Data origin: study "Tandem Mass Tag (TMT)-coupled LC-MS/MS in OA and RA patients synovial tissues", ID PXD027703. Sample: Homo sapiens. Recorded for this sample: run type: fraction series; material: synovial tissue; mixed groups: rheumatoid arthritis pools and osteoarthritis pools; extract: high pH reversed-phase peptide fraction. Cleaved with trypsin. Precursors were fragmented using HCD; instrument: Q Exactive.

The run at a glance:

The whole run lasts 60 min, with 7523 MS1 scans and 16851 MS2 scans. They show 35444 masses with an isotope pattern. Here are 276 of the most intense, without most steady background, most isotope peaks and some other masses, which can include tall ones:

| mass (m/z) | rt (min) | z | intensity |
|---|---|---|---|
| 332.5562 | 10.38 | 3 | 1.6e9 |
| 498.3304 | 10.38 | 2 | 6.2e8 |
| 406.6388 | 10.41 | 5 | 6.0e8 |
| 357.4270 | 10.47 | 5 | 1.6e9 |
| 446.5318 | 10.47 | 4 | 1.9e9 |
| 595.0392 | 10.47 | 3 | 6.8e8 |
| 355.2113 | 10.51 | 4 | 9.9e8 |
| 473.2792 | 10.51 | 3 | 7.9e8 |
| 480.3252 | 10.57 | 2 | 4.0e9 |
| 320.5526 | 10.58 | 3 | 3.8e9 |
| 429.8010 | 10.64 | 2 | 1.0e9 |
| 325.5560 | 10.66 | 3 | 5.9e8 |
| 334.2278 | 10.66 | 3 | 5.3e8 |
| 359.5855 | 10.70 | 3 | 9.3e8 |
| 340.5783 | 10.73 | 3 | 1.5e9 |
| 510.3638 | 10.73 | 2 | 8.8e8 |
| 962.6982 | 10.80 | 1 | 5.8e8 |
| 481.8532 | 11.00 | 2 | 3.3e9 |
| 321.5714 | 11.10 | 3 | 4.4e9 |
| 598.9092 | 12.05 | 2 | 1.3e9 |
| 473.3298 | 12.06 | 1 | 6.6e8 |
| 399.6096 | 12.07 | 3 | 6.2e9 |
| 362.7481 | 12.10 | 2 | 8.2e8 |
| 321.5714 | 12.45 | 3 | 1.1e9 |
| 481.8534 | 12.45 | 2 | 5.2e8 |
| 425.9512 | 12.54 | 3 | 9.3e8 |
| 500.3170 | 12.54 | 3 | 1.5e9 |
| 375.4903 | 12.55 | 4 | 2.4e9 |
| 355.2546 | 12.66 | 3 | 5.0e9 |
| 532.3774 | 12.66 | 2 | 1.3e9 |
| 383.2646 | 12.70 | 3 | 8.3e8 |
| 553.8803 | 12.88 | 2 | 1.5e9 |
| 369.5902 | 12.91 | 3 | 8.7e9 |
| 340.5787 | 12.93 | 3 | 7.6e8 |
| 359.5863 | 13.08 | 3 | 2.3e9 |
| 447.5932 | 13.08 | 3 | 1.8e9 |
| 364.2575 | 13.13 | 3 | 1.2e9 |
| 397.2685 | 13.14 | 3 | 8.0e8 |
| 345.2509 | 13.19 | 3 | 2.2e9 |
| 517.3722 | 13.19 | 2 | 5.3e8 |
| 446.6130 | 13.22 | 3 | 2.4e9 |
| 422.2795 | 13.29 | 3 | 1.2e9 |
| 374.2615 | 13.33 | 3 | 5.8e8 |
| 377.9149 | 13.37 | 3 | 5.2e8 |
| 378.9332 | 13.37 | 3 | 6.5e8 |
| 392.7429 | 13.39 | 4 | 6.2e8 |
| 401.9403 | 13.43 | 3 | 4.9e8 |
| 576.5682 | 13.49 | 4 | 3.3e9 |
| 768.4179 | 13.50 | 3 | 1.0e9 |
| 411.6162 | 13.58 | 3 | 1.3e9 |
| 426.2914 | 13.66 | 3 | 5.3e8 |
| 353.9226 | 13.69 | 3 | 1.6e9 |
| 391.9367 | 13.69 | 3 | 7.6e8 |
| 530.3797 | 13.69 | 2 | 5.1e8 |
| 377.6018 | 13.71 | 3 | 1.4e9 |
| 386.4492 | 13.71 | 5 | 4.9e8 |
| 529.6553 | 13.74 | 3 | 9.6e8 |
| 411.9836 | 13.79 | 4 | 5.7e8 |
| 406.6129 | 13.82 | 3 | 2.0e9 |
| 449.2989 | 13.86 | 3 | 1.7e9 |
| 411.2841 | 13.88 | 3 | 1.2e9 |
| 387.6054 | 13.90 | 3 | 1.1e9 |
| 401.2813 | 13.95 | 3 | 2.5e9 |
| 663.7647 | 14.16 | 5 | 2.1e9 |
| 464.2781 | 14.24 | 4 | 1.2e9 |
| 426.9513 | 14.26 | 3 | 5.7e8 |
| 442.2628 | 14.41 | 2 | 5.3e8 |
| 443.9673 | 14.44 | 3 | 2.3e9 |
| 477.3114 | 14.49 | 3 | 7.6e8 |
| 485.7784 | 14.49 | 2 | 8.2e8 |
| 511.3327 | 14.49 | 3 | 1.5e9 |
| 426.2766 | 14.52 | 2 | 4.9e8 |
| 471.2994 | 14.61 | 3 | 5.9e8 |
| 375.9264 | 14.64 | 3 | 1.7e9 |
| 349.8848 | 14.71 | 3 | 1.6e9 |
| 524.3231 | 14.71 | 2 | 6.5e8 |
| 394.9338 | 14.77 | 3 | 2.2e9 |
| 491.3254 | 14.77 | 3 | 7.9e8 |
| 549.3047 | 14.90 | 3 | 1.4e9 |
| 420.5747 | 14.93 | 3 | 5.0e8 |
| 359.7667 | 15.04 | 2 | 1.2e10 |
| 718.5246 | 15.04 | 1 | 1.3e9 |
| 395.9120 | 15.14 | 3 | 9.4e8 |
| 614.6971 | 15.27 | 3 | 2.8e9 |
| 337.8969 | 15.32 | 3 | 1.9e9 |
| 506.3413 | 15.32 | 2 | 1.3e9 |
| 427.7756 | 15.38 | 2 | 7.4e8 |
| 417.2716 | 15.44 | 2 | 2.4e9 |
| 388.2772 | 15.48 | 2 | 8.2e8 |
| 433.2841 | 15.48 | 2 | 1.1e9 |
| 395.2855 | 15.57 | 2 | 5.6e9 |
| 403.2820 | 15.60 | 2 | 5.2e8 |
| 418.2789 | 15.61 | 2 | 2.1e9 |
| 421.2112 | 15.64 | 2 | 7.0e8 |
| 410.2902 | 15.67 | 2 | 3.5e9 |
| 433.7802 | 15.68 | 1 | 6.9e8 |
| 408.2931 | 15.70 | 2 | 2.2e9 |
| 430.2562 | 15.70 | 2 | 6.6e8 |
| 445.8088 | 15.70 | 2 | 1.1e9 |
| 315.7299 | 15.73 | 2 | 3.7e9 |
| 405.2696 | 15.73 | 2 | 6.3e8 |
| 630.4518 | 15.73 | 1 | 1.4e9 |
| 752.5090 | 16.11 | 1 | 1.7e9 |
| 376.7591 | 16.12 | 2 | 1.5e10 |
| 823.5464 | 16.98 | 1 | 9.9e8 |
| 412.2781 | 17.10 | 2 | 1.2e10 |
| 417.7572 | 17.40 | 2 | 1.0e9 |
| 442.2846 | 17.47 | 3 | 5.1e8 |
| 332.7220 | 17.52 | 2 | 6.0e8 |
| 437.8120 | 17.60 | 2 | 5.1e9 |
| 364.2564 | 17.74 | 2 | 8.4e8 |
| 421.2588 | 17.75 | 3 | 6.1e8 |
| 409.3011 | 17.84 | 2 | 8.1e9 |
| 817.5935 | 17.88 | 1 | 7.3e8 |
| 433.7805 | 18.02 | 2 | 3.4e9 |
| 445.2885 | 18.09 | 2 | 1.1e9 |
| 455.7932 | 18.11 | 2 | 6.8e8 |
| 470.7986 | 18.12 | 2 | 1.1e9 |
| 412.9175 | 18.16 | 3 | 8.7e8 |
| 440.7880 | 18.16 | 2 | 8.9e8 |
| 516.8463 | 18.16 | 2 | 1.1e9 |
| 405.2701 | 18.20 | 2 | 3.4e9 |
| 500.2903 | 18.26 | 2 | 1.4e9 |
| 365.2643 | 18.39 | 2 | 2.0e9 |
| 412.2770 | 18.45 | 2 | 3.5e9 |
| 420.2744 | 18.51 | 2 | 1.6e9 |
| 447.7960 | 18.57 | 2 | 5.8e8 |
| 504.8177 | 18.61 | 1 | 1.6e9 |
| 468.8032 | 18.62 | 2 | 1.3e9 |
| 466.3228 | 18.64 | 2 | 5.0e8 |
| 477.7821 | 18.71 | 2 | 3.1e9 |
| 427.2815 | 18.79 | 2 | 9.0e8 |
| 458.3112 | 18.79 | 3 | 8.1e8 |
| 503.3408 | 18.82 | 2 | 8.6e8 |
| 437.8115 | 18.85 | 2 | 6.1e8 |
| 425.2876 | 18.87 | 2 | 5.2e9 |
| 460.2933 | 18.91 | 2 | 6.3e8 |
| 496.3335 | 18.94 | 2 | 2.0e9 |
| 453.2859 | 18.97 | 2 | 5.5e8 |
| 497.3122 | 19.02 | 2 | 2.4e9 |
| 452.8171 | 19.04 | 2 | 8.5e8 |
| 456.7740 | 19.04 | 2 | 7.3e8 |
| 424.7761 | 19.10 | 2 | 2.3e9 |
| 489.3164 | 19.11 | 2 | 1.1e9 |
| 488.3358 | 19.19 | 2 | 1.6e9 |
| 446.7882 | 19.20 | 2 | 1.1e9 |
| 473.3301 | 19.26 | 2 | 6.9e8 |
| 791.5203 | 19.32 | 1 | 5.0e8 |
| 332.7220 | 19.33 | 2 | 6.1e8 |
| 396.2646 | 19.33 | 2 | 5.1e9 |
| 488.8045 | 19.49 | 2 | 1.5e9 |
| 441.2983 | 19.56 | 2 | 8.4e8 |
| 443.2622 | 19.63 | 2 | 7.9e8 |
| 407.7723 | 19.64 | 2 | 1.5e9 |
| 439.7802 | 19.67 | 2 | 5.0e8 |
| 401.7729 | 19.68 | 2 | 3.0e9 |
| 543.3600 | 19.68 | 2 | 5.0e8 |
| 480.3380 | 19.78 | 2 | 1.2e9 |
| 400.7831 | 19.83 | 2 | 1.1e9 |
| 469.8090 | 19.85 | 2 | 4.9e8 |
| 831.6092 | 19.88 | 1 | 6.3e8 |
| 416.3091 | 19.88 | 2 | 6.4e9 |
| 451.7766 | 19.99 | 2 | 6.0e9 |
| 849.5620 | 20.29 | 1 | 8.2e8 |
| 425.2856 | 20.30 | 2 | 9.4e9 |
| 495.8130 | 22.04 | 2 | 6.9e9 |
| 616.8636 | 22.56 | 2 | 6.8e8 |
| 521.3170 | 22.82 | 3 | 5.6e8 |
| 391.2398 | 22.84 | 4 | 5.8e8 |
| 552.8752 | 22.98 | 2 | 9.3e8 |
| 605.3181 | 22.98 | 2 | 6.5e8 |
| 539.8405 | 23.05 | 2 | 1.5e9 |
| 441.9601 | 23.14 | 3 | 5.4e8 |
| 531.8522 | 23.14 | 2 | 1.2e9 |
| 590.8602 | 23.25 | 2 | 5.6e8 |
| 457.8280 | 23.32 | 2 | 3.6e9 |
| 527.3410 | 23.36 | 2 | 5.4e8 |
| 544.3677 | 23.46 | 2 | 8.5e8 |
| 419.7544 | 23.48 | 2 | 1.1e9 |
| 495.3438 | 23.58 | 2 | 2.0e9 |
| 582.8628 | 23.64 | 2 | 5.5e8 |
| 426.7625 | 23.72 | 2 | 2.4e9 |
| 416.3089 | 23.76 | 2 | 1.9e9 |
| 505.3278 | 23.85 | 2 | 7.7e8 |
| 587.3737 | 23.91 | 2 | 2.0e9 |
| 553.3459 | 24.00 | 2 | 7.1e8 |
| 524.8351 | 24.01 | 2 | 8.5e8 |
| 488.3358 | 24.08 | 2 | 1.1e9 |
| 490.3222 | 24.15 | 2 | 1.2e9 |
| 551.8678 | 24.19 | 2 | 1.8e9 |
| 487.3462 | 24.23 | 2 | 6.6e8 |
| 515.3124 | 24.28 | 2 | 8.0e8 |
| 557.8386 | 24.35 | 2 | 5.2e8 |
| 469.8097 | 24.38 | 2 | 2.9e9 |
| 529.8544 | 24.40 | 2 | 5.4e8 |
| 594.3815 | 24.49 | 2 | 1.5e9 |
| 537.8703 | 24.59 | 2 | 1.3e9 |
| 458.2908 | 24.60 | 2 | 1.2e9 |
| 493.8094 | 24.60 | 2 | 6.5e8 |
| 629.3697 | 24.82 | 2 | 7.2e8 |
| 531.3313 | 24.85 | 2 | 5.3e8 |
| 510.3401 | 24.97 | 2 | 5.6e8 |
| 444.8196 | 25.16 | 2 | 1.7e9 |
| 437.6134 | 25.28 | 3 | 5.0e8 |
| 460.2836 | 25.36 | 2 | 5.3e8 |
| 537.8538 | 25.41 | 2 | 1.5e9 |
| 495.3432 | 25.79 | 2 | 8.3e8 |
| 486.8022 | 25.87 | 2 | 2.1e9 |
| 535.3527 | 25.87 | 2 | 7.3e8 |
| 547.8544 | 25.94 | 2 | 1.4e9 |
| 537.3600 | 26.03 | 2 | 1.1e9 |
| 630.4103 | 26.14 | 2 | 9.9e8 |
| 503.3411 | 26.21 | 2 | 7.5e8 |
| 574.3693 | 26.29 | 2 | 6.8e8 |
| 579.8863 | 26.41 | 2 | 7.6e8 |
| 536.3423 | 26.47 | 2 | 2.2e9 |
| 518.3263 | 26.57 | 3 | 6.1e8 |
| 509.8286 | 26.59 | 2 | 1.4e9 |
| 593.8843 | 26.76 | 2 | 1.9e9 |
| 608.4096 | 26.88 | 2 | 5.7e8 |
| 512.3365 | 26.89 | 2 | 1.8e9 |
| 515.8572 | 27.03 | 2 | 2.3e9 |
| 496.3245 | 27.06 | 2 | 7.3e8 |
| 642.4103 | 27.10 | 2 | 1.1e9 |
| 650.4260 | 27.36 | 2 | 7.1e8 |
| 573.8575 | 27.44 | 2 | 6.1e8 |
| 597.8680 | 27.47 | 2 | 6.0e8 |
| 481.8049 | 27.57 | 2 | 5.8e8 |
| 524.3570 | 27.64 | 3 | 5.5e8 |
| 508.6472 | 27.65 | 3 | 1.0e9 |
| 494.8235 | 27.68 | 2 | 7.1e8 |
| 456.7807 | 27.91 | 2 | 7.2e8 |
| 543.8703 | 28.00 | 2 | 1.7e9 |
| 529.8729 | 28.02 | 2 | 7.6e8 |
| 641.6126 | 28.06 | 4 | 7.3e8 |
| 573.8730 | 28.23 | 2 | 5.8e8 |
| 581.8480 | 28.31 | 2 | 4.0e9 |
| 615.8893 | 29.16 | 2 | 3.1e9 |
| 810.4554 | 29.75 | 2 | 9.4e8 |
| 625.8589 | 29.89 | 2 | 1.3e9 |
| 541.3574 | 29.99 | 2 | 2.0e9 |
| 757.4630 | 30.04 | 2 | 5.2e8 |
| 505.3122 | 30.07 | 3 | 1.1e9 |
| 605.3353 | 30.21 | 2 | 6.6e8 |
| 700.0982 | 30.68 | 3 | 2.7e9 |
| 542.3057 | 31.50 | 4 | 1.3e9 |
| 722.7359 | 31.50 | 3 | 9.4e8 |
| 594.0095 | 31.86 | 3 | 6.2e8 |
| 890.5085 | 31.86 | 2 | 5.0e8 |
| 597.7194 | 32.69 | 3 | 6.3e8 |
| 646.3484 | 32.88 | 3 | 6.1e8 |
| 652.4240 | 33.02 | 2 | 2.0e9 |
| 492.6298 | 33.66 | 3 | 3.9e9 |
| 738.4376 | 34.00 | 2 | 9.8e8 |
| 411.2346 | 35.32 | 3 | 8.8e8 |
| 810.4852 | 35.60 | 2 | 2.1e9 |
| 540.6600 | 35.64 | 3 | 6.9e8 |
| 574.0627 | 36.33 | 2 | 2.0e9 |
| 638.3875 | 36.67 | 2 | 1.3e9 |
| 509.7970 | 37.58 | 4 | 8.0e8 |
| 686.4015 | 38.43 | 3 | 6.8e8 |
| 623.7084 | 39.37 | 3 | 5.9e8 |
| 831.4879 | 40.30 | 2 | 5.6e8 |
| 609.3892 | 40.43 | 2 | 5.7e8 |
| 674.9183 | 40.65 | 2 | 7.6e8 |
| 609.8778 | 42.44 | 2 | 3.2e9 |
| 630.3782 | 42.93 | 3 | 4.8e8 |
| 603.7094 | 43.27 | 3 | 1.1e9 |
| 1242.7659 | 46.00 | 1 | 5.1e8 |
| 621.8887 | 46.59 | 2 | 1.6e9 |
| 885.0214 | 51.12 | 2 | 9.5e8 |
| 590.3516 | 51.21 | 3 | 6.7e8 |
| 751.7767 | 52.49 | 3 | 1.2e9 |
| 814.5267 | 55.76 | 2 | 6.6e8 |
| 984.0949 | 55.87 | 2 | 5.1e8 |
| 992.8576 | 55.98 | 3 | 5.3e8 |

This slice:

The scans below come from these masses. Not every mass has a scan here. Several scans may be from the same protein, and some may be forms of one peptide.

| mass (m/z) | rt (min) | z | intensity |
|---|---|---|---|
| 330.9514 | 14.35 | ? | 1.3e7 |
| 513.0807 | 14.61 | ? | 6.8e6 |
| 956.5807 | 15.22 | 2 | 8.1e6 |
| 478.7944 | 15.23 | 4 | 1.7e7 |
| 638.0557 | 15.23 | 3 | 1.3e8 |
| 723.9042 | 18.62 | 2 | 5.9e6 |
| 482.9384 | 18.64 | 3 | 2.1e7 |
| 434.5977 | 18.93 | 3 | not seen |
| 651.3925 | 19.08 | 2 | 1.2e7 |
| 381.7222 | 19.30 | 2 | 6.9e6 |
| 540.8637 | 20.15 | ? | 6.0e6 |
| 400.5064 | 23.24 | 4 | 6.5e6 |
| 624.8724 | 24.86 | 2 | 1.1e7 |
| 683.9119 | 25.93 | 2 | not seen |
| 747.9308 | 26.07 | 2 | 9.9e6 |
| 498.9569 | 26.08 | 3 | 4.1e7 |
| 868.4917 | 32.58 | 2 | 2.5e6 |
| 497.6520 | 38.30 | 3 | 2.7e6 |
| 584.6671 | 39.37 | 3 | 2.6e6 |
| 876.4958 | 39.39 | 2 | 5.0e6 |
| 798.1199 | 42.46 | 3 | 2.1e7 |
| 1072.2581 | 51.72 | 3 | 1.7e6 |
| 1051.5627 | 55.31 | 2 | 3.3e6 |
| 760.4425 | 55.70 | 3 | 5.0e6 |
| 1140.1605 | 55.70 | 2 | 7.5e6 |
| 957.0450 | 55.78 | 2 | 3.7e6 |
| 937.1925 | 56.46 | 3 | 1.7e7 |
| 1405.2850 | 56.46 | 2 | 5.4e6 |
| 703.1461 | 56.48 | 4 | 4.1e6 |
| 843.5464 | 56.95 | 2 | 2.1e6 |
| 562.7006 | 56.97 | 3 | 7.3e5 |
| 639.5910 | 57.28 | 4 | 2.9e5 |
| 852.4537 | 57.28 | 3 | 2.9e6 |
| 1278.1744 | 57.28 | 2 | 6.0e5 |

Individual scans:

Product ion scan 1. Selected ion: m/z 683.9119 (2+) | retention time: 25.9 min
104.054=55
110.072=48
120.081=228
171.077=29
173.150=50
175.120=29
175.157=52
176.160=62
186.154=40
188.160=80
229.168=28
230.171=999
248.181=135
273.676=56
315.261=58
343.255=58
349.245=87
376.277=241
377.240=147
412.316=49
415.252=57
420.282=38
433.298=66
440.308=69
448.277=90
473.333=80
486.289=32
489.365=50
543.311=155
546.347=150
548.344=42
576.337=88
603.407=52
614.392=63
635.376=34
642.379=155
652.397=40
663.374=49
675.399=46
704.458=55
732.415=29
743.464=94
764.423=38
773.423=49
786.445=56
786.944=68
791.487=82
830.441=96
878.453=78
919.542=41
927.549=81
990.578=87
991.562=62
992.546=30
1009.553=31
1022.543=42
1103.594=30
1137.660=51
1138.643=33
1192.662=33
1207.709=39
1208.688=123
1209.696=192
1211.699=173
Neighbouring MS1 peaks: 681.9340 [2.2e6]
Match: (+229.16)-FAQSTNLK(+229.16)
Confidence in the match: very high
Competing matches: none
Protein: Transcriptional repressor protein YY1 (YY1, P25490) (or a close relative)
Peak labels: y1 376.277; y2 489.365; y3 603.407; y4 704.458; y5 791.487; y6 919.542; y7 990.578; b1 377.240; b2 448.277; b3 576.337; b4 663.374; b5 764.423; b6 878.453; a1 349.245; a2 420.282; a3 548.344; a4 635.376; prec-NH3^2+ 675.399; imm F 120.081; tag ion 230.171

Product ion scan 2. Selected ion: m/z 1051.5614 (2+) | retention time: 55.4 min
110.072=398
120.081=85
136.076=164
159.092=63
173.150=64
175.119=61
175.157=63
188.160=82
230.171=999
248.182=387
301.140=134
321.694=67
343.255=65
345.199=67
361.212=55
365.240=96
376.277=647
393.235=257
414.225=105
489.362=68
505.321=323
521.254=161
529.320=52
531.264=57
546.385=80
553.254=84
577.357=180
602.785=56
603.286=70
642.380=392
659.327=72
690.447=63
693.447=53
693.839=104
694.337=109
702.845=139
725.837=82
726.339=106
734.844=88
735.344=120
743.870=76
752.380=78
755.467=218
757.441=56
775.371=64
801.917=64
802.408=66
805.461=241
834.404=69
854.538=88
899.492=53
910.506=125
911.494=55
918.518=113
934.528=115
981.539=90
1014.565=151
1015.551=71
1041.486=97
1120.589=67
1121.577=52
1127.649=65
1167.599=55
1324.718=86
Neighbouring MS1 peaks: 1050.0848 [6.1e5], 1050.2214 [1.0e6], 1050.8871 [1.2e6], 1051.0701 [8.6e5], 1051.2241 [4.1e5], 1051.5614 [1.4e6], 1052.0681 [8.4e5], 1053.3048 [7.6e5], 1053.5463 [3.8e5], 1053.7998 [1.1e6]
Match: (+229.16)-YIALDEWAGC(+57.02)FGIK(+229.16) selected as M+1
Confidence in the match: high
Competing matches: none
Protein: SPARC (SPARC, P09486)
Peak labels: y1 376.277; y2 489.362; y3 546.385; y4 693.447; y6 910.506; y7 981.539; b1 393.235; b3 577.357; b4 690.447; b5 805.461; b7 1120.589; a1 365.240; imm F 120.081; imm Y 136.076; imm W 159.092; tag ion 230.171

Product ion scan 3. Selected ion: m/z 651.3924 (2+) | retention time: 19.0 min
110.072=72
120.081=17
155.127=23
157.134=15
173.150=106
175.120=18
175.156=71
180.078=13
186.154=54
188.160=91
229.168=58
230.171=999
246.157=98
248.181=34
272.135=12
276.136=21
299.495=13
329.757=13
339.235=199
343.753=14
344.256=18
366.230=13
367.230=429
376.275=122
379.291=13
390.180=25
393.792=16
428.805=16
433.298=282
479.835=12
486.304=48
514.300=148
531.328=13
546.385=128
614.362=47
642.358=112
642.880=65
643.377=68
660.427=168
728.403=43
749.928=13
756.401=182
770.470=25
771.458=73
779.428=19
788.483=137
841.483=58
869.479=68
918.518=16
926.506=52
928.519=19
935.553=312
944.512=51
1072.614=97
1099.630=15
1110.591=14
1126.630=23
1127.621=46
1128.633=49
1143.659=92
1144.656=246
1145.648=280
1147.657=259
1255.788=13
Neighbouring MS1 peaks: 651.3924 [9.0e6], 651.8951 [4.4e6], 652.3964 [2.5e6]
Match: (+229.16)-HFQNLGK(+229.16)
Confidence in the match: very high
Competing matches: none
Protein: Afamin (AFM, P43652)
Peak labels: y1 376.275; y2 433.298; y3 546.385; y4 660.427; y5 788.483; y6 935.553; b1 367.230; b2 514.300; b3 642.358; b4 756.401; b5 869.479; b6 926.506; y5-NH3 771.458; y6-NH3 918.518; a1 339.235; a2 486.304; a3 614.362; a4 728.403; prec-NH3^2+ 642.880; int. FQ 276.136; int. FQN 390.180; imm H 110.072; imm F 120.081; tag ion 230.171; prec-NH3^2+ M+1 643.377

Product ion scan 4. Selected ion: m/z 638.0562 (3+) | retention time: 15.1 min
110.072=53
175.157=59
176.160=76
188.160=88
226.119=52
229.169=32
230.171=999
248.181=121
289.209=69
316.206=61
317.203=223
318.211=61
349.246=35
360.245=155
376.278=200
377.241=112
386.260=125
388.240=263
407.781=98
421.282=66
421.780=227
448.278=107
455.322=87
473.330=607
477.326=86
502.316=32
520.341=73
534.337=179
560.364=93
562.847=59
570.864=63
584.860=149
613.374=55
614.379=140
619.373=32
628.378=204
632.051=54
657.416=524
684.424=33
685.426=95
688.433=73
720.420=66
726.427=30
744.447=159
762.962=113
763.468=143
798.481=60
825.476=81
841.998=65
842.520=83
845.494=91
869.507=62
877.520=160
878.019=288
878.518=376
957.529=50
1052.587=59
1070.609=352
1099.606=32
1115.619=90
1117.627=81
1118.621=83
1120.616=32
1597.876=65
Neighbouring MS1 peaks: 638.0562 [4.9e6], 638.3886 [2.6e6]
Match: (+229.16)-SAPK(+229.16)PQTSPSPK(+229.16)
Confidence in the match: very high
Competing matches: none
Protein: Adenylyl cyclase-associated protein 1 (CAP1, Q01518)
Peak labels: y1 376.278; y2 473.330; y3 560.364; y4 657.416; y5 744.447; y6 845.494; y8 1070.609; y10^2+ 762.962; y11^2+ 798.481; b1 317.203; b2 388.240; b4^2+ 421.780; b6^2+ 534.337; b7^2+ 584.860; b8^2+ 628.378; b10^2+ 720.420; y2-H2O 455.322; y8-H2O 1052.587; b8-H2O^2+ 619.373; a1 289.209; a2 360.245; prec-H2O^3+ 632.051; int. PQ 226.119; int. K(+229.16)PQT 684.424; tag ion 230.171; y10^2+ M+1 763.468

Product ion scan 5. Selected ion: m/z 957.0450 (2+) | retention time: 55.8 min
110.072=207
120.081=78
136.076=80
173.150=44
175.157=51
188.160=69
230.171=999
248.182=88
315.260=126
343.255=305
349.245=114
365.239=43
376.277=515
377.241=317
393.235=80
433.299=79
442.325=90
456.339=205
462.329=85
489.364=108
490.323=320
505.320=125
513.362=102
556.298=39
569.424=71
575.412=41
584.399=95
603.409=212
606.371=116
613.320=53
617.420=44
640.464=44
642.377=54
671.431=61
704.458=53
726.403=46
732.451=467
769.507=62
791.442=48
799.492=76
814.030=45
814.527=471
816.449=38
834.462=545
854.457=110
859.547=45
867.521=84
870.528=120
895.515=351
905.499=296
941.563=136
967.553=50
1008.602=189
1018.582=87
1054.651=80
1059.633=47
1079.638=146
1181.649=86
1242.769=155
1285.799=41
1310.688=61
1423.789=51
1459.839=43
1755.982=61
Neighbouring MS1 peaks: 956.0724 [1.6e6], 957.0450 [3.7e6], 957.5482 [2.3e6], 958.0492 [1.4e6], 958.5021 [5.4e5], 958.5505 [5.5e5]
Match: (+229.16)-FLLEYIAPMTEK(+229.16)
Confidence in the match: high
Competing matches: none
Protein: Procollagen-lysine,2-oxoglutarate 5-dioxygenase 1 (PLOD1, Q02809)
Peak labels: y1 376.277; y2 505.320; y3 606.371; y5 834.462; y6 905.499; y7 1018.582; y8 1181.649; y9 1310.688; y10 1423.789; b1 377.241; b2 490.323; b3 603.409; b4 732.451; b5 895.515; b6 1008.602; b7 1079.638; y5-H2O 816.449; a1 349.245; a2 462.329; a3 575.412; a4 704.458; a5 867.521; imm F 120.081; imm Y 136.076; tag ion 230.171

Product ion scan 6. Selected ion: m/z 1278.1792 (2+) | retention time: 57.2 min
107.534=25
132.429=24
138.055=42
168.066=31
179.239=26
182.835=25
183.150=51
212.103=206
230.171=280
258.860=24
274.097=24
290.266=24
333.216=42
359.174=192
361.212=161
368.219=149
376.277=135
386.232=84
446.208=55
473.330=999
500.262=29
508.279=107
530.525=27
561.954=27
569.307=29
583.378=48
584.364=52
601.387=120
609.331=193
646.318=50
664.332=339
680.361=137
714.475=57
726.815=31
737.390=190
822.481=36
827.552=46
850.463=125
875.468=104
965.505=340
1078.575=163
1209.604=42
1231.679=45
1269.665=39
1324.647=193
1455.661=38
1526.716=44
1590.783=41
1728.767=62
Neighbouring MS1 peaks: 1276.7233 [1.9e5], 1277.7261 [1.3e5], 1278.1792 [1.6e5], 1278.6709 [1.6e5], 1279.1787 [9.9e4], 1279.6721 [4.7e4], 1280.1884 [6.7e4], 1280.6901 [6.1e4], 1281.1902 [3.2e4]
Match: (+229.16)-MFTAGIDLMDMASDILQPK(+229.16)
Confidence in the match: very high
Competing matches: none
Protein: Delta(3,5)-Delta(2,4)-dienoyl-CoA isomerase, mitochondrial (ECH1, Q13011)
Peak labels: y1 376.277; y2 473.330; y3 601.387; y4 714.475; y5 827.552; y9 1231.679; b1 361.212; b2 508.279; b3 609.331; b4 680.361; b5 737.390; b6 850.463; b7 965.505; b8 1078.575; b9 1209.604; b10 1324.647; b11 1455.661; b12 1526.716; b14 1728.767; y3-H2O 583.378; y3-NH3 584.364; a1 333.216; prec-NH3^2+ 1269.665; tag ion 230.171

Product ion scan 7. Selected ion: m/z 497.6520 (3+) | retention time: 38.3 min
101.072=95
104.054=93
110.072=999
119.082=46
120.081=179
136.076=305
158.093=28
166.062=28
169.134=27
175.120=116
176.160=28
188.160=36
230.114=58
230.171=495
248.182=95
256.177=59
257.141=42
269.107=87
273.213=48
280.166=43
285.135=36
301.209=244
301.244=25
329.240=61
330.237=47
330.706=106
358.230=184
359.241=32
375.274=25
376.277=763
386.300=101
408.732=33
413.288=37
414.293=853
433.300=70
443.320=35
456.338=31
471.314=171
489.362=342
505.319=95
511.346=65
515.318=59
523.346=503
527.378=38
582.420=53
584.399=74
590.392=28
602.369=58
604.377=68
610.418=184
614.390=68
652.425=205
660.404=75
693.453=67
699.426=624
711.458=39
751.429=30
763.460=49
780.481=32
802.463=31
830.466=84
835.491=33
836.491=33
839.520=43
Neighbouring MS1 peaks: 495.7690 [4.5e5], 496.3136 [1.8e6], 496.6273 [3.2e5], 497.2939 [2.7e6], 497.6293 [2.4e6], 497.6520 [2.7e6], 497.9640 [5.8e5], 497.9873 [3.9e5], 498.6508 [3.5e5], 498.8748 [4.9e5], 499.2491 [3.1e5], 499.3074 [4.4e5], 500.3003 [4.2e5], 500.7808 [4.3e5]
Match: (+229.16)-AIPVTQYLK(+229.16)
Confidence in the match: very high
Competing matches: none
Protein: Afamin (AFM, P43652)
Peak labels: y1 376.277; y2 489.362; y3 652.425; y4 780.481; b1 301.209; b2 414.293; b3 511.346; b4 610.418; b5 711.458; b6 839.520; y4-NH3 763.460; b5-H2O 693.453; a1 273.213; a2 386.300; a4 582.420; imm Q 101.072; imm Y 136.076; tag ion 230.171

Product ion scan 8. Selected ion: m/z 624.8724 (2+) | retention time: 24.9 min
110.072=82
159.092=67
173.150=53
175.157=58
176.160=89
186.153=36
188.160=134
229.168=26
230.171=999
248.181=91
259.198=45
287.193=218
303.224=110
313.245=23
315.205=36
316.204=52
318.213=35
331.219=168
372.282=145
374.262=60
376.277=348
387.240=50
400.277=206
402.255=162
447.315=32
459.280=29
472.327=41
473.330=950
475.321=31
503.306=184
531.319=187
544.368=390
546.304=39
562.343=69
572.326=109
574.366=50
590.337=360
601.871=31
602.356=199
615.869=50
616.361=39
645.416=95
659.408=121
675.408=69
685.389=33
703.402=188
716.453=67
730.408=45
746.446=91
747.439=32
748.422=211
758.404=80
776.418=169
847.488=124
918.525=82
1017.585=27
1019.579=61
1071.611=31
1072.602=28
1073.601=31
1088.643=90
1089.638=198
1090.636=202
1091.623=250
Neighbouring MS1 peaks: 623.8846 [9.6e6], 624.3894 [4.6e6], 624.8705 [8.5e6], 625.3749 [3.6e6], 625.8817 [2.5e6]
Match: (+229.16)-TATSWPK(+229.16)
Confidence in the match: very high
Competing matches: none
Protein: Lipase maturation factor 2 (LMF2, Q9BU23)
Peak labels: y1 376.277; y2 473.330; y3 659.408; y4 746.446; y5 847.488; y6 918.525; b1 331.219; b2 402.255; b3 503.306; b4 590.337; b5 776.418; b4-H2O 572.326; b5-H2O 758.404; a1 303.224; a2 374.262; a4 562.343; a5 748.422; prec-H2O^2+ 615.869; prec-NH3^2+ 616.361; imm W 159.092; tag ion 230.171
Further peaks fit a co-eluting peptide: (+229.16)-GLMATPAK(+229.16)/2 at m/z 623.89, with b2 400.277; y2 447.315; b3 531.319; y3 544.368; b4 602.356; y4 645.416; b5 703.402; y5 716.453

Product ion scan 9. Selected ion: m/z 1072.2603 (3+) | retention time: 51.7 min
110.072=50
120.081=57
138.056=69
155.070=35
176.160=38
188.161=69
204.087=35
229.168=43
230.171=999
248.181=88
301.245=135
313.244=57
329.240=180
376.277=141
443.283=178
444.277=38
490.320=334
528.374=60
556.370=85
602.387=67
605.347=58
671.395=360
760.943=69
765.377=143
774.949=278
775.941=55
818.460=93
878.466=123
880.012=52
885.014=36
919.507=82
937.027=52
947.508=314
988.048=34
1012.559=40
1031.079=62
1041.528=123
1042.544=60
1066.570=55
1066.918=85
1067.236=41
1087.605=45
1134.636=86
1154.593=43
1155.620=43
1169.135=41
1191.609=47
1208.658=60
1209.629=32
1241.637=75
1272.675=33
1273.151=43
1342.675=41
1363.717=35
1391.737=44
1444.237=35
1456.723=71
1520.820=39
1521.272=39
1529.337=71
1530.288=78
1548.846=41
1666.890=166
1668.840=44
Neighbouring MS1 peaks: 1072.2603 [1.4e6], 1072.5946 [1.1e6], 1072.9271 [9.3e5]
Match: (+229.16)-VNIDFEPFK(+229.16)PINTSLYLC(+57.02)DNK(+229.16)
Confidence in the match: very high
Competing matches: none
Protein: Eukaryotic peptide chain release factor subunit 1 (ETF1, P62495)
Peak labels: y1 376.277; y2 490.320; y3 605.347; y4 765.377; y5 878.466; y6 1041.528; y7 1154.593; y8 1241.637; y9 1342.675; y10 1456.723; y12 1666.890; y13^2+ 1012.559; y15^2+ 1134.636; y17^2+ 1272.675; b1 329.240; b2 443.283; b3 556.370; b4 671.395; b5 818.460; b6 947.508; b8 1191.609; b9^2+ 774.949; b11^2+ 880.012; b12^2+ 937.027; b14^2+ 1031.079; b15^2+ 1087.605; b16^2+ 1169.135; a1 301.245; a3 528.374; a6 919.507; prec-NH3^3+ 1066.570; int. PFK(+229.16) 602.387; imm F 120.081; tag ion 230.171

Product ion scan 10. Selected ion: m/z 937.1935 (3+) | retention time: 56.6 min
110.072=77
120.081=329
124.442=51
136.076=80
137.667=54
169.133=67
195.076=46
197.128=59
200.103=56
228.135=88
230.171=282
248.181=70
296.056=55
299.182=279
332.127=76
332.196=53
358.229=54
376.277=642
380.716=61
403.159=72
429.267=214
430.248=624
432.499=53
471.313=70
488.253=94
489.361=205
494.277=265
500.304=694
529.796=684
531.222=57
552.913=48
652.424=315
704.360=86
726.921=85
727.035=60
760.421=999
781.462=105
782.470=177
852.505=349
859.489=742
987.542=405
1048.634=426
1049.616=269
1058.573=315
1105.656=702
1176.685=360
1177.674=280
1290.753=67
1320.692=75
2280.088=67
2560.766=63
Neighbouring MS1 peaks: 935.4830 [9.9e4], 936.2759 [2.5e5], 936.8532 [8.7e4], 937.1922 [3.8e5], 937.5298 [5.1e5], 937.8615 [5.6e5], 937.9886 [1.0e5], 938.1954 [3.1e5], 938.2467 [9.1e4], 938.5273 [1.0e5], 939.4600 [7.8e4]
Match: (+229.16)-AGAAPYVQAFDSLLAGPVAEYLK(+229.16)
Confidence in the match: very high
Competing matches: none
Protein: Adenylyl cyclase-associated protein 1 (CAP1, Q01518)
Peak labels: y1 376.277; y2 489.361; y3 652.424; y4 781.462; y5 852.505; y7 1048.634; y8 1105.656; y9 1176.685; b2 358.229; b3 429.267; b4 500.304; b6 760.421; b7 859.489; b8 987.542; b11 1320.692; int. PV-CO 169.133; int. PV 197.128; int. QA 200.103; int. VQ 228.135; int. PYVQ 488.253; imm F 120.081; imm Y 136.076; tag ion 230.171

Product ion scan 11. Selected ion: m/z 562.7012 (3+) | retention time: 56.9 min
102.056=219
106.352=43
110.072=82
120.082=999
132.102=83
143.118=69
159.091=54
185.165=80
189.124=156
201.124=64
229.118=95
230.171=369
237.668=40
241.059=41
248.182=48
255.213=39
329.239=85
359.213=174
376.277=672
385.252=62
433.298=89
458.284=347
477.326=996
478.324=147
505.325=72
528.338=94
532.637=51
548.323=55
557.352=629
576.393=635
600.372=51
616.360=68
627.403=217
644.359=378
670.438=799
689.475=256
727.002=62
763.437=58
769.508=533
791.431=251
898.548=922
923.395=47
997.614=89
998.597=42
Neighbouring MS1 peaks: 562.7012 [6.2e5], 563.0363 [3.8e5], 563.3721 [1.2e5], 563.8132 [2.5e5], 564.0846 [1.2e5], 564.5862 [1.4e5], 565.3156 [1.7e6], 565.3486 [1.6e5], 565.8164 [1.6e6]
Match: (+229.16)-VLDLVEVLVTK(+229.16)
Confidence in the match: very high
Competing matches: none
Protein: Myb-binding protein 1A (MYBBP1A, Q9BQG0)
Peak labels: y1 376.277; y2 477.326; y3 576.393; y4 689.475; b1 329.239; b3 557.352; b4 670.438; b5 769.508; b6 898.548; b7 997.614; int. VT 201.124; int. LD 229.118; imm E 102.056; tag ion 230.171

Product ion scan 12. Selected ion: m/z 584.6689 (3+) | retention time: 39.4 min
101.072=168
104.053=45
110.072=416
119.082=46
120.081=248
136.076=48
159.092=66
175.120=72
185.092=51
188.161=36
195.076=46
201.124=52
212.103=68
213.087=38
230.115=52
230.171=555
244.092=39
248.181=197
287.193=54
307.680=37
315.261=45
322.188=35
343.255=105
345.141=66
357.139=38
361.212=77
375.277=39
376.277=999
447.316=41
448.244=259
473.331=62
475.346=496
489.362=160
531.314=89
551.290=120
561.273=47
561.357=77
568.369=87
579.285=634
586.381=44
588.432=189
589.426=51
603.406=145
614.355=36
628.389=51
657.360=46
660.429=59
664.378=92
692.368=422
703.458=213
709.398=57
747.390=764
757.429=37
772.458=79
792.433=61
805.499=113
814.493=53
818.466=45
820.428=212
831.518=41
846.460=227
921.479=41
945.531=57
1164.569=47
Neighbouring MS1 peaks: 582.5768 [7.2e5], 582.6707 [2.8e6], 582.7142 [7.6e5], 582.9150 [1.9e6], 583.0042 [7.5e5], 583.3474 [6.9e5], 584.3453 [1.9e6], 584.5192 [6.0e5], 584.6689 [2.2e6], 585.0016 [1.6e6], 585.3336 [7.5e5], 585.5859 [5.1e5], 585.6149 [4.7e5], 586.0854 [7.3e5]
Match: (+229.16)-MSMLQTQDLVK(+229.16)
Confidence in the match: very high
Competing matches: none
Protein: Delta(3,5)-Delta(2,4)-dienoyl-CoA isomerase, mitochondrial (ECH1, Q13011)
Peak labels: y1 376.277; y2 475.346; y3 588.432; y4 703.458; y5 831.518; b1 361.212; b2 448.244; b3 579.285; b4 692.368; b5 820.428; b6 921.479; b8 1164.569; y5-NH3 814.493; b3-H2O 561.273; a3 551.290; a4 664.378; a5 792.433; int. QT-H2O 212.103; int. QT 230.115; int. QD 244.092; int. TQD 345.141; imm Q 101.072; imm M 104.053; tag ion 230.171

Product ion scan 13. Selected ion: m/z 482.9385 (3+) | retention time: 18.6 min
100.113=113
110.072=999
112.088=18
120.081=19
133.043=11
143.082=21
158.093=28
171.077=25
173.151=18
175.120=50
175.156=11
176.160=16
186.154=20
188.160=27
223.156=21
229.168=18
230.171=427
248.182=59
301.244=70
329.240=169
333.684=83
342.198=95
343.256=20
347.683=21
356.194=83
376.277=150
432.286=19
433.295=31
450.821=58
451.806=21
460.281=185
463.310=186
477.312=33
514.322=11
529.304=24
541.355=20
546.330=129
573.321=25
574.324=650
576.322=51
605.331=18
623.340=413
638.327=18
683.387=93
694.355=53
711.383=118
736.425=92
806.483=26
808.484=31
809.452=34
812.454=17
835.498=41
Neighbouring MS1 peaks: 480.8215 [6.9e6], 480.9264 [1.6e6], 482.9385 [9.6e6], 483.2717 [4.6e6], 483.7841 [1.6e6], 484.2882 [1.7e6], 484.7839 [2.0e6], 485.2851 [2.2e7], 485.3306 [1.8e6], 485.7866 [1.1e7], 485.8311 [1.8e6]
Match: (+229.16)-VMNHIC(+57.02)SK(+229.16)
Confidence in the match: very high
Competing matches: none
Protein: Afamin (AFM, P43652)
Peak labels: y1 376.277; y2 463.310; y3 623.340; y4 736.425; b1 329.240; b2 460.281; b3 574.324; b4 711.383; b4^2+ 356.194; y3-H2O 605.331; b4-NH3 694.355; b4-NH3^2+ 347.683; a1 301.244; a2 432.286; a3 546.330; a4 683.387; imm H 110.072; imm C(cam) 133.043; tag ion 230.171

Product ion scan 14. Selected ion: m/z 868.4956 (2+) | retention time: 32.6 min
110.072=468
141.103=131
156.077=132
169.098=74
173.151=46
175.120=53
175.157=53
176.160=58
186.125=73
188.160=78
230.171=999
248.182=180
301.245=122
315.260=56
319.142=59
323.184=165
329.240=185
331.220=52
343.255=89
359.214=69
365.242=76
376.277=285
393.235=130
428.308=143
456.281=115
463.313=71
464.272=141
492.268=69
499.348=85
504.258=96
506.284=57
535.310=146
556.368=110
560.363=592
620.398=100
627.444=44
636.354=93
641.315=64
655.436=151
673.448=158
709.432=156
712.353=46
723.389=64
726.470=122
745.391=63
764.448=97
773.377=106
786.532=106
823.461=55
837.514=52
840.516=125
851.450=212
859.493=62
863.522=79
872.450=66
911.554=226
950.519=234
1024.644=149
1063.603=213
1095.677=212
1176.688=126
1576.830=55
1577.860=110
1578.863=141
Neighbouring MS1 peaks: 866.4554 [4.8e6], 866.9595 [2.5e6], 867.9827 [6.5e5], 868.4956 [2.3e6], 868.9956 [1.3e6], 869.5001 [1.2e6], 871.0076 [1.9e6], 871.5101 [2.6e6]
Match: (+229.16)-VSAEEAGK(+229.16)TMVR
Confidence in the match: low
Competing matches: (+229.16)-EFHTTGLAWSK(+229.16) selected as M+1 - very low
The fragments do not clearly separate these candidates.
Peak labels (first sequence): y1 175.120; y4 506.284; y5 863.522; b1 329.240; b5 745.391; b10-NH3^2+ 723.389; a1 301.245; prec-H2O^2+ 859.493; tag ion 230.171

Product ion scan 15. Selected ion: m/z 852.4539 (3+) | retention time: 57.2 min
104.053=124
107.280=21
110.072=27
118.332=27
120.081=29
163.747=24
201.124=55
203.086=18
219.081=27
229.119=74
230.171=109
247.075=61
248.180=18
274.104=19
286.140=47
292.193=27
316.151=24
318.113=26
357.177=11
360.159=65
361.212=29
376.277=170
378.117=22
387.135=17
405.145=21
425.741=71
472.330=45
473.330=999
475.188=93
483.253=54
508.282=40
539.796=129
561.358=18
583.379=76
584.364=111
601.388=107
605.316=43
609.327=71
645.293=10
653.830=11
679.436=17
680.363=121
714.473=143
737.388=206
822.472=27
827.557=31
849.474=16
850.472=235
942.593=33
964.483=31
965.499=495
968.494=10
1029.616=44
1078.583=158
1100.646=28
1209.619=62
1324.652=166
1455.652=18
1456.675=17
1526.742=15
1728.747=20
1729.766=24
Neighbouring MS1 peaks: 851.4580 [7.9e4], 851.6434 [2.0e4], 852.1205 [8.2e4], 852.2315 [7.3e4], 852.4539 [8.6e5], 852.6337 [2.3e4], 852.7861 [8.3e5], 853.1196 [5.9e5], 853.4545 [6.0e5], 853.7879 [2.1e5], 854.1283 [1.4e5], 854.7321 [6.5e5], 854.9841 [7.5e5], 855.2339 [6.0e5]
Same neutral mass as scan 6, at another charge and at about the same time. Recurring here: scan 6's b9, b10, b12, y1, y2, y3, y4 and y5.
Match: (+229.16)-MFTAGIDLMDMASDILQPK(+229.16)
Confidence in the match: very high
Competing matches: none
Protein: Delta(3,5)-Delta(2,4)-dienoyl-CoA isomerase, mitochondrial (ECH1, Q13011)
Peak labels: y1 376.277; y2 473.330; y3 601.388; y4 714.473; y5 827.557; y6 942.593; y7 1029.616; y8 1100.646; b1 361.212; b2 508.282; b3 609.327; b4 680.363; b5 737.388; b6 850.472; b7 965.499; b8 1078.583; b9 1209.619; b10 1324.652; b12 1526.742; y3-H2O 583.379; y3-NH3 584.364; a6 822.472; int. ID-CO 201.124; int. MA 203.086; int. MD-CO 219.081; int. ID 229.119; int. MD 247.075; int. ASD 274.104; int. GID 286.140; int. SDI 316.151; int. DMA 318.113; int. AGID 357.177; int. DLM 360.159; int. MDM 378.117; int. DMAS 405.145; int. DLMD 475.188; imm M 104.053; imm F 120.081; tag ion 230.171

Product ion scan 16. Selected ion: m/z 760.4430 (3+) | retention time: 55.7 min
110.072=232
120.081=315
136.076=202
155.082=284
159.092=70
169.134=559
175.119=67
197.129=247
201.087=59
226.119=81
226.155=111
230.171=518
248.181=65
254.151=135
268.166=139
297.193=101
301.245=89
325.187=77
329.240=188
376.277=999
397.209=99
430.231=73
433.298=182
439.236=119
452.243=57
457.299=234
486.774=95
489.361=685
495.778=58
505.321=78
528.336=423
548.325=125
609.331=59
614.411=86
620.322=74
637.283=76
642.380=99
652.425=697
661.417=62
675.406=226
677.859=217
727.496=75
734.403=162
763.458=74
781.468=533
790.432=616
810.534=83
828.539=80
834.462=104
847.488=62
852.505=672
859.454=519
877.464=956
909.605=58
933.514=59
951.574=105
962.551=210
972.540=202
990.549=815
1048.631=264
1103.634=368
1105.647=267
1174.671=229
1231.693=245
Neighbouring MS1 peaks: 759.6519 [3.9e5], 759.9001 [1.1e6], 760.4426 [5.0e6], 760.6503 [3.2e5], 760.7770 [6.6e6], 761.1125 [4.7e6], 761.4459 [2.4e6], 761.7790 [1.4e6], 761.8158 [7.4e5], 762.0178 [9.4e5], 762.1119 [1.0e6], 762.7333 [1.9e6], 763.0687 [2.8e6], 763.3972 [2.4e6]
Against scan 10, the neutral mass is about 530.25 Da lighter. The peaks in common include that scan's y1, y2, y3, y4, y5, y7 and y8. Moved by the same mass: that scan's b7 to 329.240 (b1 here), b8 to 457.299 (b2 here), b11 to 790.432 (b5 here).
Match: (+229.16)-VQAFDSLLAGPVAEYLK(+229.16)
Confidence in the match: very high
Competing matches: none
Protein: Adenylyl cyclase-associated protein 1 (CAP1, Q01518)
Peak labels: y1 376.277; y2 489.361; y3 652.425; y4 781.468; y5 852.505; y6 951.574; y7 1048.631; y8 1105.647; b1 329.240; b2 457.299; b3 528.336; b4 675.406; b5 790.432; b6 877.464; b7 990.549; b8 1103.634; b9 1174.671; b10 1231.693; y4-H2O 763.458; b6-H2O 859.454; b7-H2O 972.540; a1 301.245; a7 962.551; int. GP 155.082; int. PV-CO 169.134; int. PV 197.129; int. AE 201.087; int. AGP 226.119; int. GPV 254.151; int. PVA 268.166; int. AGPV 325.187; int. PVAE 397.209; imm F 120.081; imm Y 136.076; tag ion 230.171

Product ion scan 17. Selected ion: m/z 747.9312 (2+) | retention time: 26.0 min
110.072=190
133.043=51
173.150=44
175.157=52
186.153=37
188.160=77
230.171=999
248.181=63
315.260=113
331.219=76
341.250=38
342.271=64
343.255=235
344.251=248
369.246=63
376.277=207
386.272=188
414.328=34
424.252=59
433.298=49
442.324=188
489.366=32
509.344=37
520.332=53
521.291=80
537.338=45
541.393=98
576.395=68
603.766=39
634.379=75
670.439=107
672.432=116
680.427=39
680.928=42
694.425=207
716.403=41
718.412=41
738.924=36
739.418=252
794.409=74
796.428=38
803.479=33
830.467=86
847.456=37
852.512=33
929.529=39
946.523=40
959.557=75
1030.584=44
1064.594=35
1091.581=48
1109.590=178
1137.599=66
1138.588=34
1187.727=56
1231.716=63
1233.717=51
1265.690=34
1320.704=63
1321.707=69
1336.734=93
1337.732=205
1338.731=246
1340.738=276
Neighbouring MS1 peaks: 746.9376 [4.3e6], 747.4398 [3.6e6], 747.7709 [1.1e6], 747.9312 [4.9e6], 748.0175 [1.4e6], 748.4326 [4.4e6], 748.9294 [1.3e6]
Match: (+229.16)-RPC(+57.02)FESLK(+229.16)
Confidence in the match: very high
Competing matches: none
Protein: Afamin (AFM, P43652)
Peak labels: y1 376.277; y2 489.366; y3 576.395; y5 852.512; y7 1109.590; b1 386.272; y7-H2O 1091.581; prec-H2O^2+ 738.924; prec-NH3^2+ 739.418; imm C(cam) 133.043; tag ion 230.171

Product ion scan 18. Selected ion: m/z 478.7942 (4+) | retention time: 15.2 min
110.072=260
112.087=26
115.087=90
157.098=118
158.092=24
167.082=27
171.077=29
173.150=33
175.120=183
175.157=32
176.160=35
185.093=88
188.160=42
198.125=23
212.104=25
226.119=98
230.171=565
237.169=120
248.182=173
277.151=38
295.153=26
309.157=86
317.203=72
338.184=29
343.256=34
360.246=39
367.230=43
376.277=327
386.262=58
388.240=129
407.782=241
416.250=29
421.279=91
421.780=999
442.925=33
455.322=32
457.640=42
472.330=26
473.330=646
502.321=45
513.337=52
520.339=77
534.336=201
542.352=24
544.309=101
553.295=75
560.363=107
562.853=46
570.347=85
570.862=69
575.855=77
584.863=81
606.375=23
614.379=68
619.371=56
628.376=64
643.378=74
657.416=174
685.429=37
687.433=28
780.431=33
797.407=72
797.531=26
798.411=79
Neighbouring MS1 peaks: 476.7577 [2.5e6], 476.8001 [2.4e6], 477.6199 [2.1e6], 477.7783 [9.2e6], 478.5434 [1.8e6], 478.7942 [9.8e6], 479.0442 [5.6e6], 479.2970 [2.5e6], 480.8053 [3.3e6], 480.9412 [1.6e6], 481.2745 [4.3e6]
Same neutral mass as scan 4, at another charge and at about the same time. The peaks in common include scan 4's b4^2+, b6^2+, b7^2+, b8^2+, y1, y2, y3 and y4.
Match: (+229.16)-SAPK(+229.16)PQTSPSPK(+229.16)
Confidence in the match: very high
Competing matches: none
Protein: Adenylyl cyclase-associated protein 1 (CAP1, Q01518)
Peak labels: y1 376.277; y2 473.330; y2^2+ 237.169; y3 560.363; y4 657.416; b1 317.203; b2 388.240; b4^2+ 421.780; b6^2+ 534.336; b7^2+ 584.863; b8^2+ 628.376; y2-H2O 455.322; y3-H2O 542.352; b7-H2O^2+ 575.855; b8-H2O^2+ 619.371; a2 360.246; int. SP-CO 157.098; int. SP-H2O 167.082; int. SP 185.093; int. PQ-CO 198.125; int. PQ 226.119; tag ion 230.171

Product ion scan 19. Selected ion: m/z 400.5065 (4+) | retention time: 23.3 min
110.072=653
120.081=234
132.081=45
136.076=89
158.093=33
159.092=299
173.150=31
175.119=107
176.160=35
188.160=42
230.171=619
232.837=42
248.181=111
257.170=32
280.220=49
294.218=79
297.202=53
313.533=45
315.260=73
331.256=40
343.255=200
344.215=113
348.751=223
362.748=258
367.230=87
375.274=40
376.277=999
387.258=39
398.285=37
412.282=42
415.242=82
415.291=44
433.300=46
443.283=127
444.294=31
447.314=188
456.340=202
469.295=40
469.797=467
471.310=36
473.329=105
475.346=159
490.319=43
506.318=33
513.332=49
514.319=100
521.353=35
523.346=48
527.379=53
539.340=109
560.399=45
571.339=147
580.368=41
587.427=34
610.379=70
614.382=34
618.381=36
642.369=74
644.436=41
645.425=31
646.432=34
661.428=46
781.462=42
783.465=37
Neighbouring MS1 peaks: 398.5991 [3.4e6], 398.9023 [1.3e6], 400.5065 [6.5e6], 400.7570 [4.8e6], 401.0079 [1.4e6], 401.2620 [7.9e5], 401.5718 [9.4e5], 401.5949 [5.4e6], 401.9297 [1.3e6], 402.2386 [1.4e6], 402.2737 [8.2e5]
Match: (+229.16)-K(+229.16)HVDWVK(+229.16)
Confidence in the match: very high
Competing matches: none
Protein: Adenylyl cyclase-associated protein 1 (CAP1, Q01518)
Peak labels: y1 376.277; y2 475.346; y3 661.428; b1 587.427; b1^2+ 294.218; b2^2+ 362.748; b3^2+ 412.282; b4^2+ 469.797; b4^3+ 313.533; imm H 110.072; imm W 159.092; tag ion 230.171

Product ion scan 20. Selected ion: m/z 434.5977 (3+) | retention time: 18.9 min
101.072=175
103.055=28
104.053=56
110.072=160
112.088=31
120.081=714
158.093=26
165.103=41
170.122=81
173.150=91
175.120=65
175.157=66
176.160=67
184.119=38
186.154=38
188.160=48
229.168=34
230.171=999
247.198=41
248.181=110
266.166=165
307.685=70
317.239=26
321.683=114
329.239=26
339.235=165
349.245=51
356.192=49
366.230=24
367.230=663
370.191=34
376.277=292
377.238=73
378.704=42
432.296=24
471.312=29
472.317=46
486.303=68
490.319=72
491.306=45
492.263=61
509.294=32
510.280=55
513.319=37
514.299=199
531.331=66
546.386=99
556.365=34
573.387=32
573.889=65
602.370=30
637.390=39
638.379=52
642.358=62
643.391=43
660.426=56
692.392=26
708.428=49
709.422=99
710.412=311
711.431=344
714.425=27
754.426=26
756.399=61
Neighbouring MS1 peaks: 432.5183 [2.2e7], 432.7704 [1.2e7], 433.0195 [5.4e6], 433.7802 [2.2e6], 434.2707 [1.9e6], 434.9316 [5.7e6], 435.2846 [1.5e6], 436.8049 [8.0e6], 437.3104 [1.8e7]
Same neutral mass as scan 3, at another charge and at about the same time. The peaks in common include scan 3's b1, b2, b3, b4, y1, y3 and y4.
Match: (+229.16)-HFQNLGK(+229.16)
Confidence in the match: high
Competing matches: none
Protein: Afamin (AFM, P43652)
Peak labels: y1 376.277; y3 546.386; y4 660.426; b1 367.230; b1^2+ 184.119; b2 514.299; b3 642.358; b3^2+ 321.683; b4 756.399; b4^2+ 378.704; b4-NH3^2+ 370.191; a1 339.235; a2 486.303; int. QNL 356.192; imm Q 101.072; imm H 110.072; imm F 120.081; tag ion 230.171

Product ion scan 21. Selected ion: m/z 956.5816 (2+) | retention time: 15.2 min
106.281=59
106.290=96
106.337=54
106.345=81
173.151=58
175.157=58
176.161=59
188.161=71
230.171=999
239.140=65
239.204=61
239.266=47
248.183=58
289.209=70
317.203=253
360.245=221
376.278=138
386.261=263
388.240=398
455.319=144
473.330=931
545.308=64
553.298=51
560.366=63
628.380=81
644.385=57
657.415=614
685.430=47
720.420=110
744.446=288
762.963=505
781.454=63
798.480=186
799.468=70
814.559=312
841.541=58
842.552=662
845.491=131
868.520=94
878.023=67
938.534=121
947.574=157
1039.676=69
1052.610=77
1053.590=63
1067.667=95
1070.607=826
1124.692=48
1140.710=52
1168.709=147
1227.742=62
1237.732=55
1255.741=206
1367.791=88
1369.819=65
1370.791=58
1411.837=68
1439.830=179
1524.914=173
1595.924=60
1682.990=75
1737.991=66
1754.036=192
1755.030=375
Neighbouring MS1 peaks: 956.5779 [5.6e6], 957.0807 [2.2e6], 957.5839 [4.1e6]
Same neutral mass as scan 18, at another charge and at about the same time. Recurring here: that scan's b1, b2, b8^2+, y1, y2, y3 and y4.
Match: (+229.16)-SAPK(+229.16)PQTSPSPK(+229.16)
Confidence in the match: very high
Competing matches: none
Protein: Adenylyl cyclase-associated protein 1 (CAP1, Q01518)
Peak labels: y1 376.278; y2 473.330; y3 560.366; y4 657.415; y5 744.446; y6 845.491; y8 1070.607; y10 1524.914; y10^2+ 762.963; y11^2+ 798.480; b1 317.203; b2 388.240; b4 842.552; b6 1067.667; b7 1168.709; b8 1255.741; b8^2+ 628.380; b10 1439.830; b10^2+ 720.420; y2-H2O 455.319; y8-H2O 1052.610; y8-NH3 1053.590; b8-H2O 1237.732; a1 289.209; a2 360.245; a4 814.559; a6 1039.676; a7 1140.710; a8 1227.742; a10 1411.837; prec-H2O^2+ 947.574; tag ion 230.171

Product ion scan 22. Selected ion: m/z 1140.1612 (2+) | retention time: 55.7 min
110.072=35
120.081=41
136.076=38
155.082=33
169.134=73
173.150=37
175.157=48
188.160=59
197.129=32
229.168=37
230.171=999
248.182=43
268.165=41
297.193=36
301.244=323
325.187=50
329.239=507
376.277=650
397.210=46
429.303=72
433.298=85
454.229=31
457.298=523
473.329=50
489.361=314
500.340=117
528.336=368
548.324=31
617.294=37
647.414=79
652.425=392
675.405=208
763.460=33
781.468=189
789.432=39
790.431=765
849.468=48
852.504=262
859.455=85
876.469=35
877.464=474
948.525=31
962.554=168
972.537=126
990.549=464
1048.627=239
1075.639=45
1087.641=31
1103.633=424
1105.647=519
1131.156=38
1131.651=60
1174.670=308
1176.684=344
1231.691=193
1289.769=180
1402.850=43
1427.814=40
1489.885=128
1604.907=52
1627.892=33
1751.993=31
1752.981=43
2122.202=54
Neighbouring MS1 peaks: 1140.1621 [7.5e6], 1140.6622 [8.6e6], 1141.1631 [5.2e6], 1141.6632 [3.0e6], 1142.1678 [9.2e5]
The same neutral mass as scan 16, at another charge and at about the same time. The peaks in common include scan 16's b10, y1, y2, y3, y4, y5, y7 and y8.
Match: (+229.16)-VQAFDSLLAGPVAEYLK(+229.16)
Confidence in the match: very high
Competing matches: none
Protein: Adenylyl cyclase-associated protein 1 (CAP1, Q01518)
Peak labels: y1 376.277; y2 489.361; y3 652.425; y4 781.468; y5 852.504; y7 1048.627; y8 1105.647; y9 1176.684; y10 1289.769; y11 1402.850; y12 1489.885; y13 1604.907; y14 1751.993; b1 329.239; b2 457.298; b3 528.336; b4 675.405; b5 790.431; b6 877.464; b7 990.549; b8 1103.633; b9 1174.670; b10 1231.691; b12 1427.814; b14 1627.892; y4-H2O 763.460; y8-H2O 1087.641; b6-H2O 859.455; b7-H2O 972.537; a1 301.244; a2 429.303; a3 500.340; a6 849.468; a7 962.554; a8 1075.639; prec-H2O^2+ 1131.156; prec-NH3^2+ 1131.651; int. GP 155.082; int. PV-CO 169.134; int. PV 197.129; int. PVA 268.165; int. AGPV 325.187; int. PVAE 397.210; imm F 120.081; imm Y 136.076; tag ion 230.171; y14 M+1 1752.981

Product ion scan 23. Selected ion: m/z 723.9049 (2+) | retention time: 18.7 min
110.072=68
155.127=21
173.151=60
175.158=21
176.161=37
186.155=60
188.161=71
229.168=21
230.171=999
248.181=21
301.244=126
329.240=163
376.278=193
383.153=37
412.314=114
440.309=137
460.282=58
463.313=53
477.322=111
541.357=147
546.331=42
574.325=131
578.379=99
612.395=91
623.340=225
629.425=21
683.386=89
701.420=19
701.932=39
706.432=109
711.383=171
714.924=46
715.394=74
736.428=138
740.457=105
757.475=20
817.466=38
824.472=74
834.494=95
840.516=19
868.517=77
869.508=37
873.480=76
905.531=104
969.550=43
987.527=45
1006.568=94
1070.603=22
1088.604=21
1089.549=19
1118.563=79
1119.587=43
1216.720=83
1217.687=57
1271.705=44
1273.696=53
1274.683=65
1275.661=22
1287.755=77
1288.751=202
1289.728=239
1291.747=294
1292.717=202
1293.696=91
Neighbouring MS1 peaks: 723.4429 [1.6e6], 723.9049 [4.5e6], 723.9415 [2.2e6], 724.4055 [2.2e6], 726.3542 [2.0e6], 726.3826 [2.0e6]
Same neutral mass as scan 13, at another charge and at about the same time. Recurring here: scan 13's b1, b2, b3, b4, y1, y2, y3 and y4.
Match: (+229.16)-VMNHIC(+57.02)SK(+229.16)
Confidence in the match: very high
Competing matches: none
Protein: Afamin (AFM, P43652)
Peak labels: y1 376.278; y2 463.313; y3 623.340; y4 736.428; y5 873.480; y6 987.527; y7 1118.563; b1 329.240; b2 460.282; b3 574.325; b4 711.383; b5 824.472; a1 301.244; a3 546.331; a4 683.386; prec-NH3^2+ 715.394; int. MNH 383.153; imm H 110.072; tag ion 230.171

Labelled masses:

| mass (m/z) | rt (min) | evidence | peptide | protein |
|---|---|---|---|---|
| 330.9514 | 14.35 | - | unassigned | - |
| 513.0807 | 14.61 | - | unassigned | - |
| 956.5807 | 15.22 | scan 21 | (+229.16)-SAPK(+229.16)PQTSPSPK(+229.16) | CAP1 |
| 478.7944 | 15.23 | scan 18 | (+229.16)-SAPK(+229.16)PQTSPSPK(+229.16) | CAP1 |
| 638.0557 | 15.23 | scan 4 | (+229.16)-SAPK(+229.16)PQTSPSPK(+229.16) | CAP1 |
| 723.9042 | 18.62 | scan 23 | (+229.16)-VMNHIC(+57.02)SK(+229.16) | AFM |
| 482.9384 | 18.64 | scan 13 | (+229.16)-VMNHIC(+57.02)SK(+229.16) | AFM |
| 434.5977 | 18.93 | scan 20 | (+229.16)-HFQNLGK(+229.16) | AFM |
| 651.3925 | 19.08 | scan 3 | (+229.16)-HFQNLGK(+229.16) | AFM |
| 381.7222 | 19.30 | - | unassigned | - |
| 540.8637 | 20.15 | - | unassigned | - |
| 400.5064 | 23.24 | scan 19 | (+229.16)-K(+229.16)HVDWVK(+229.16) | CAP1 |
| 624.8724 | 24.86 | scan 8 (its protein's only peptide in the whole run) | (+229.16)-TATSWPK(+229.16) | LMF2 (rests on one peptide) |
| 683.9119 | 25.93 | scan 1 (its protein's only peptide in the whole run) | (+229.16)-FAQSTNLK(+229.16) | YY1 (or a close relative) (rests on one peptide) |
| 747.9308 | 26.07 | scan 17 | (+229.16)-RPC(+57.02)FESLK(+229.16) | AFM |
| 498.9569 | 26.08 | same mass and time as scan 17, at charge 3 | (+229.16)-RPC(+57.02)FESLK(+229.16) | AFM |
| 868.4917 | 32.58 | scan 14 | (+229.16)-VSAEEAGK(+229.16)TMVR (only a guess) | - |
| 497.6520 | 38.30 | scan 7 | (+229.16)-AIPVTQYLK(+229.16) | AFM |
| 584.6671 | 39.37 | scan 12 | (+229.16)-MSMLQTQDLVK(+229.16) | ECH1 |
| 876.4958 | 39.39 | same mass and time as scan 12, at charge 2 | (+229.16)-MSMLQTQDLVK(+229.16) | ECH1 |
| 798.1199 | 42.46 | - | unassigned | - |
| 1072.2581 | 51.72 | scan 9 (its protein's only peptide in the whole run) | (+229.16)-VNIDFEPFK(+229.16)PINTSLYLC(+57.02)DNK(+229.16) | ETF1 (rests on one peptide) |
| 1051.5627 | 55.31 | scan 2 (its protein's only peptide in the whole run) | (+229.16)-YIALDEWAGC(+57.02)FGIK(+229.16) selected as M+1 | SPARC (rests on one peptide) |
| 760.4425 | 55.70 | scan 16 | (+229.16)-VQAFDSLLAGPVAEYLK(+229.16) | CAP1 |
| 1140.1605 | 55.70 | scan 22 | (+229.16)-VQAFDSLLAGPVAEYLK(+229.16) | CAP1 |
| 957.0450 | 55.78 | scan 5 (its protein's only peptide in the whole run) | (+229.16)-FLLEYIAPMTEK(+229.16) | PLOD1 (rests on one peptide) |
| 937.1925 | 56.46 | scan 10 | (+229.16)-AGAAPYVQAFDSLLAGPVAEYLK(+229.16) | CAP1 |
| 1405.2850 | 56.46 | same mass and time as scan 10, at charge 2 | (+229.16)-AGAAPYVQAFDSLLAGPVAEYLK(+229.16) | CAP1 |
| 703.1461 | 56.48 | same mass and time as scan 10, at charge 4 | (+229.16)-AGAAPYVQAFDSLLAGPVAEYLK(+229.16) | CAP1 |
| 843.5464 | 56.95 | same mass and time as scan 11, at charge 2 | (+229.16)-VLDLVEVLVTK(+229.16) | MYBBP1A |
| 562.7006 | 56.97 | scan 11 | (+229.16)-VLDLVEVLVTK(+229.16) | MYBBP1A |
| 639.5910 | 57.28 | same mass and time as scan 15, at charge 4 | (+229.16)-MFTAGIDLMDMASDILQPK(+229.16) | ECH1 |
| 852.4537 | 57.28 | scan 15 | (+229.16)-MFTAGIDLMDMASDILQPK(+229.16) | ECH1 |
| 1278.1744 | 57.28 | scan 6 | (+229.16)-MFTAGIDLMDMASDILQPK(+229.16) | ECH1 |

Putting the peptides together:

- Scans 3, 7, 13, 17, 20 and 23: 4 peptides of Afamin (AFM, P43652). These scans cover residues 206-214, 284-291, 418-424 and 507-514 of its 599 residues.
- Scans 4, 10, 16, 18, 19, 21 and 22: 4 peptides of Adenylyl cyclase-associated protein 1 (CAP1, Q01518). These scans cover residues 38-60, 178-184 and 301-312 of its 475 residues.
- Scans 6, 12 and 15: 2 peptides of Delta(3,5)-Delta(2,4)-dienoyl-CoA isomerase, mitochondrial (ECH1, Q13011). These scans cover residues 113-131 and 299-309 of its 328 residues.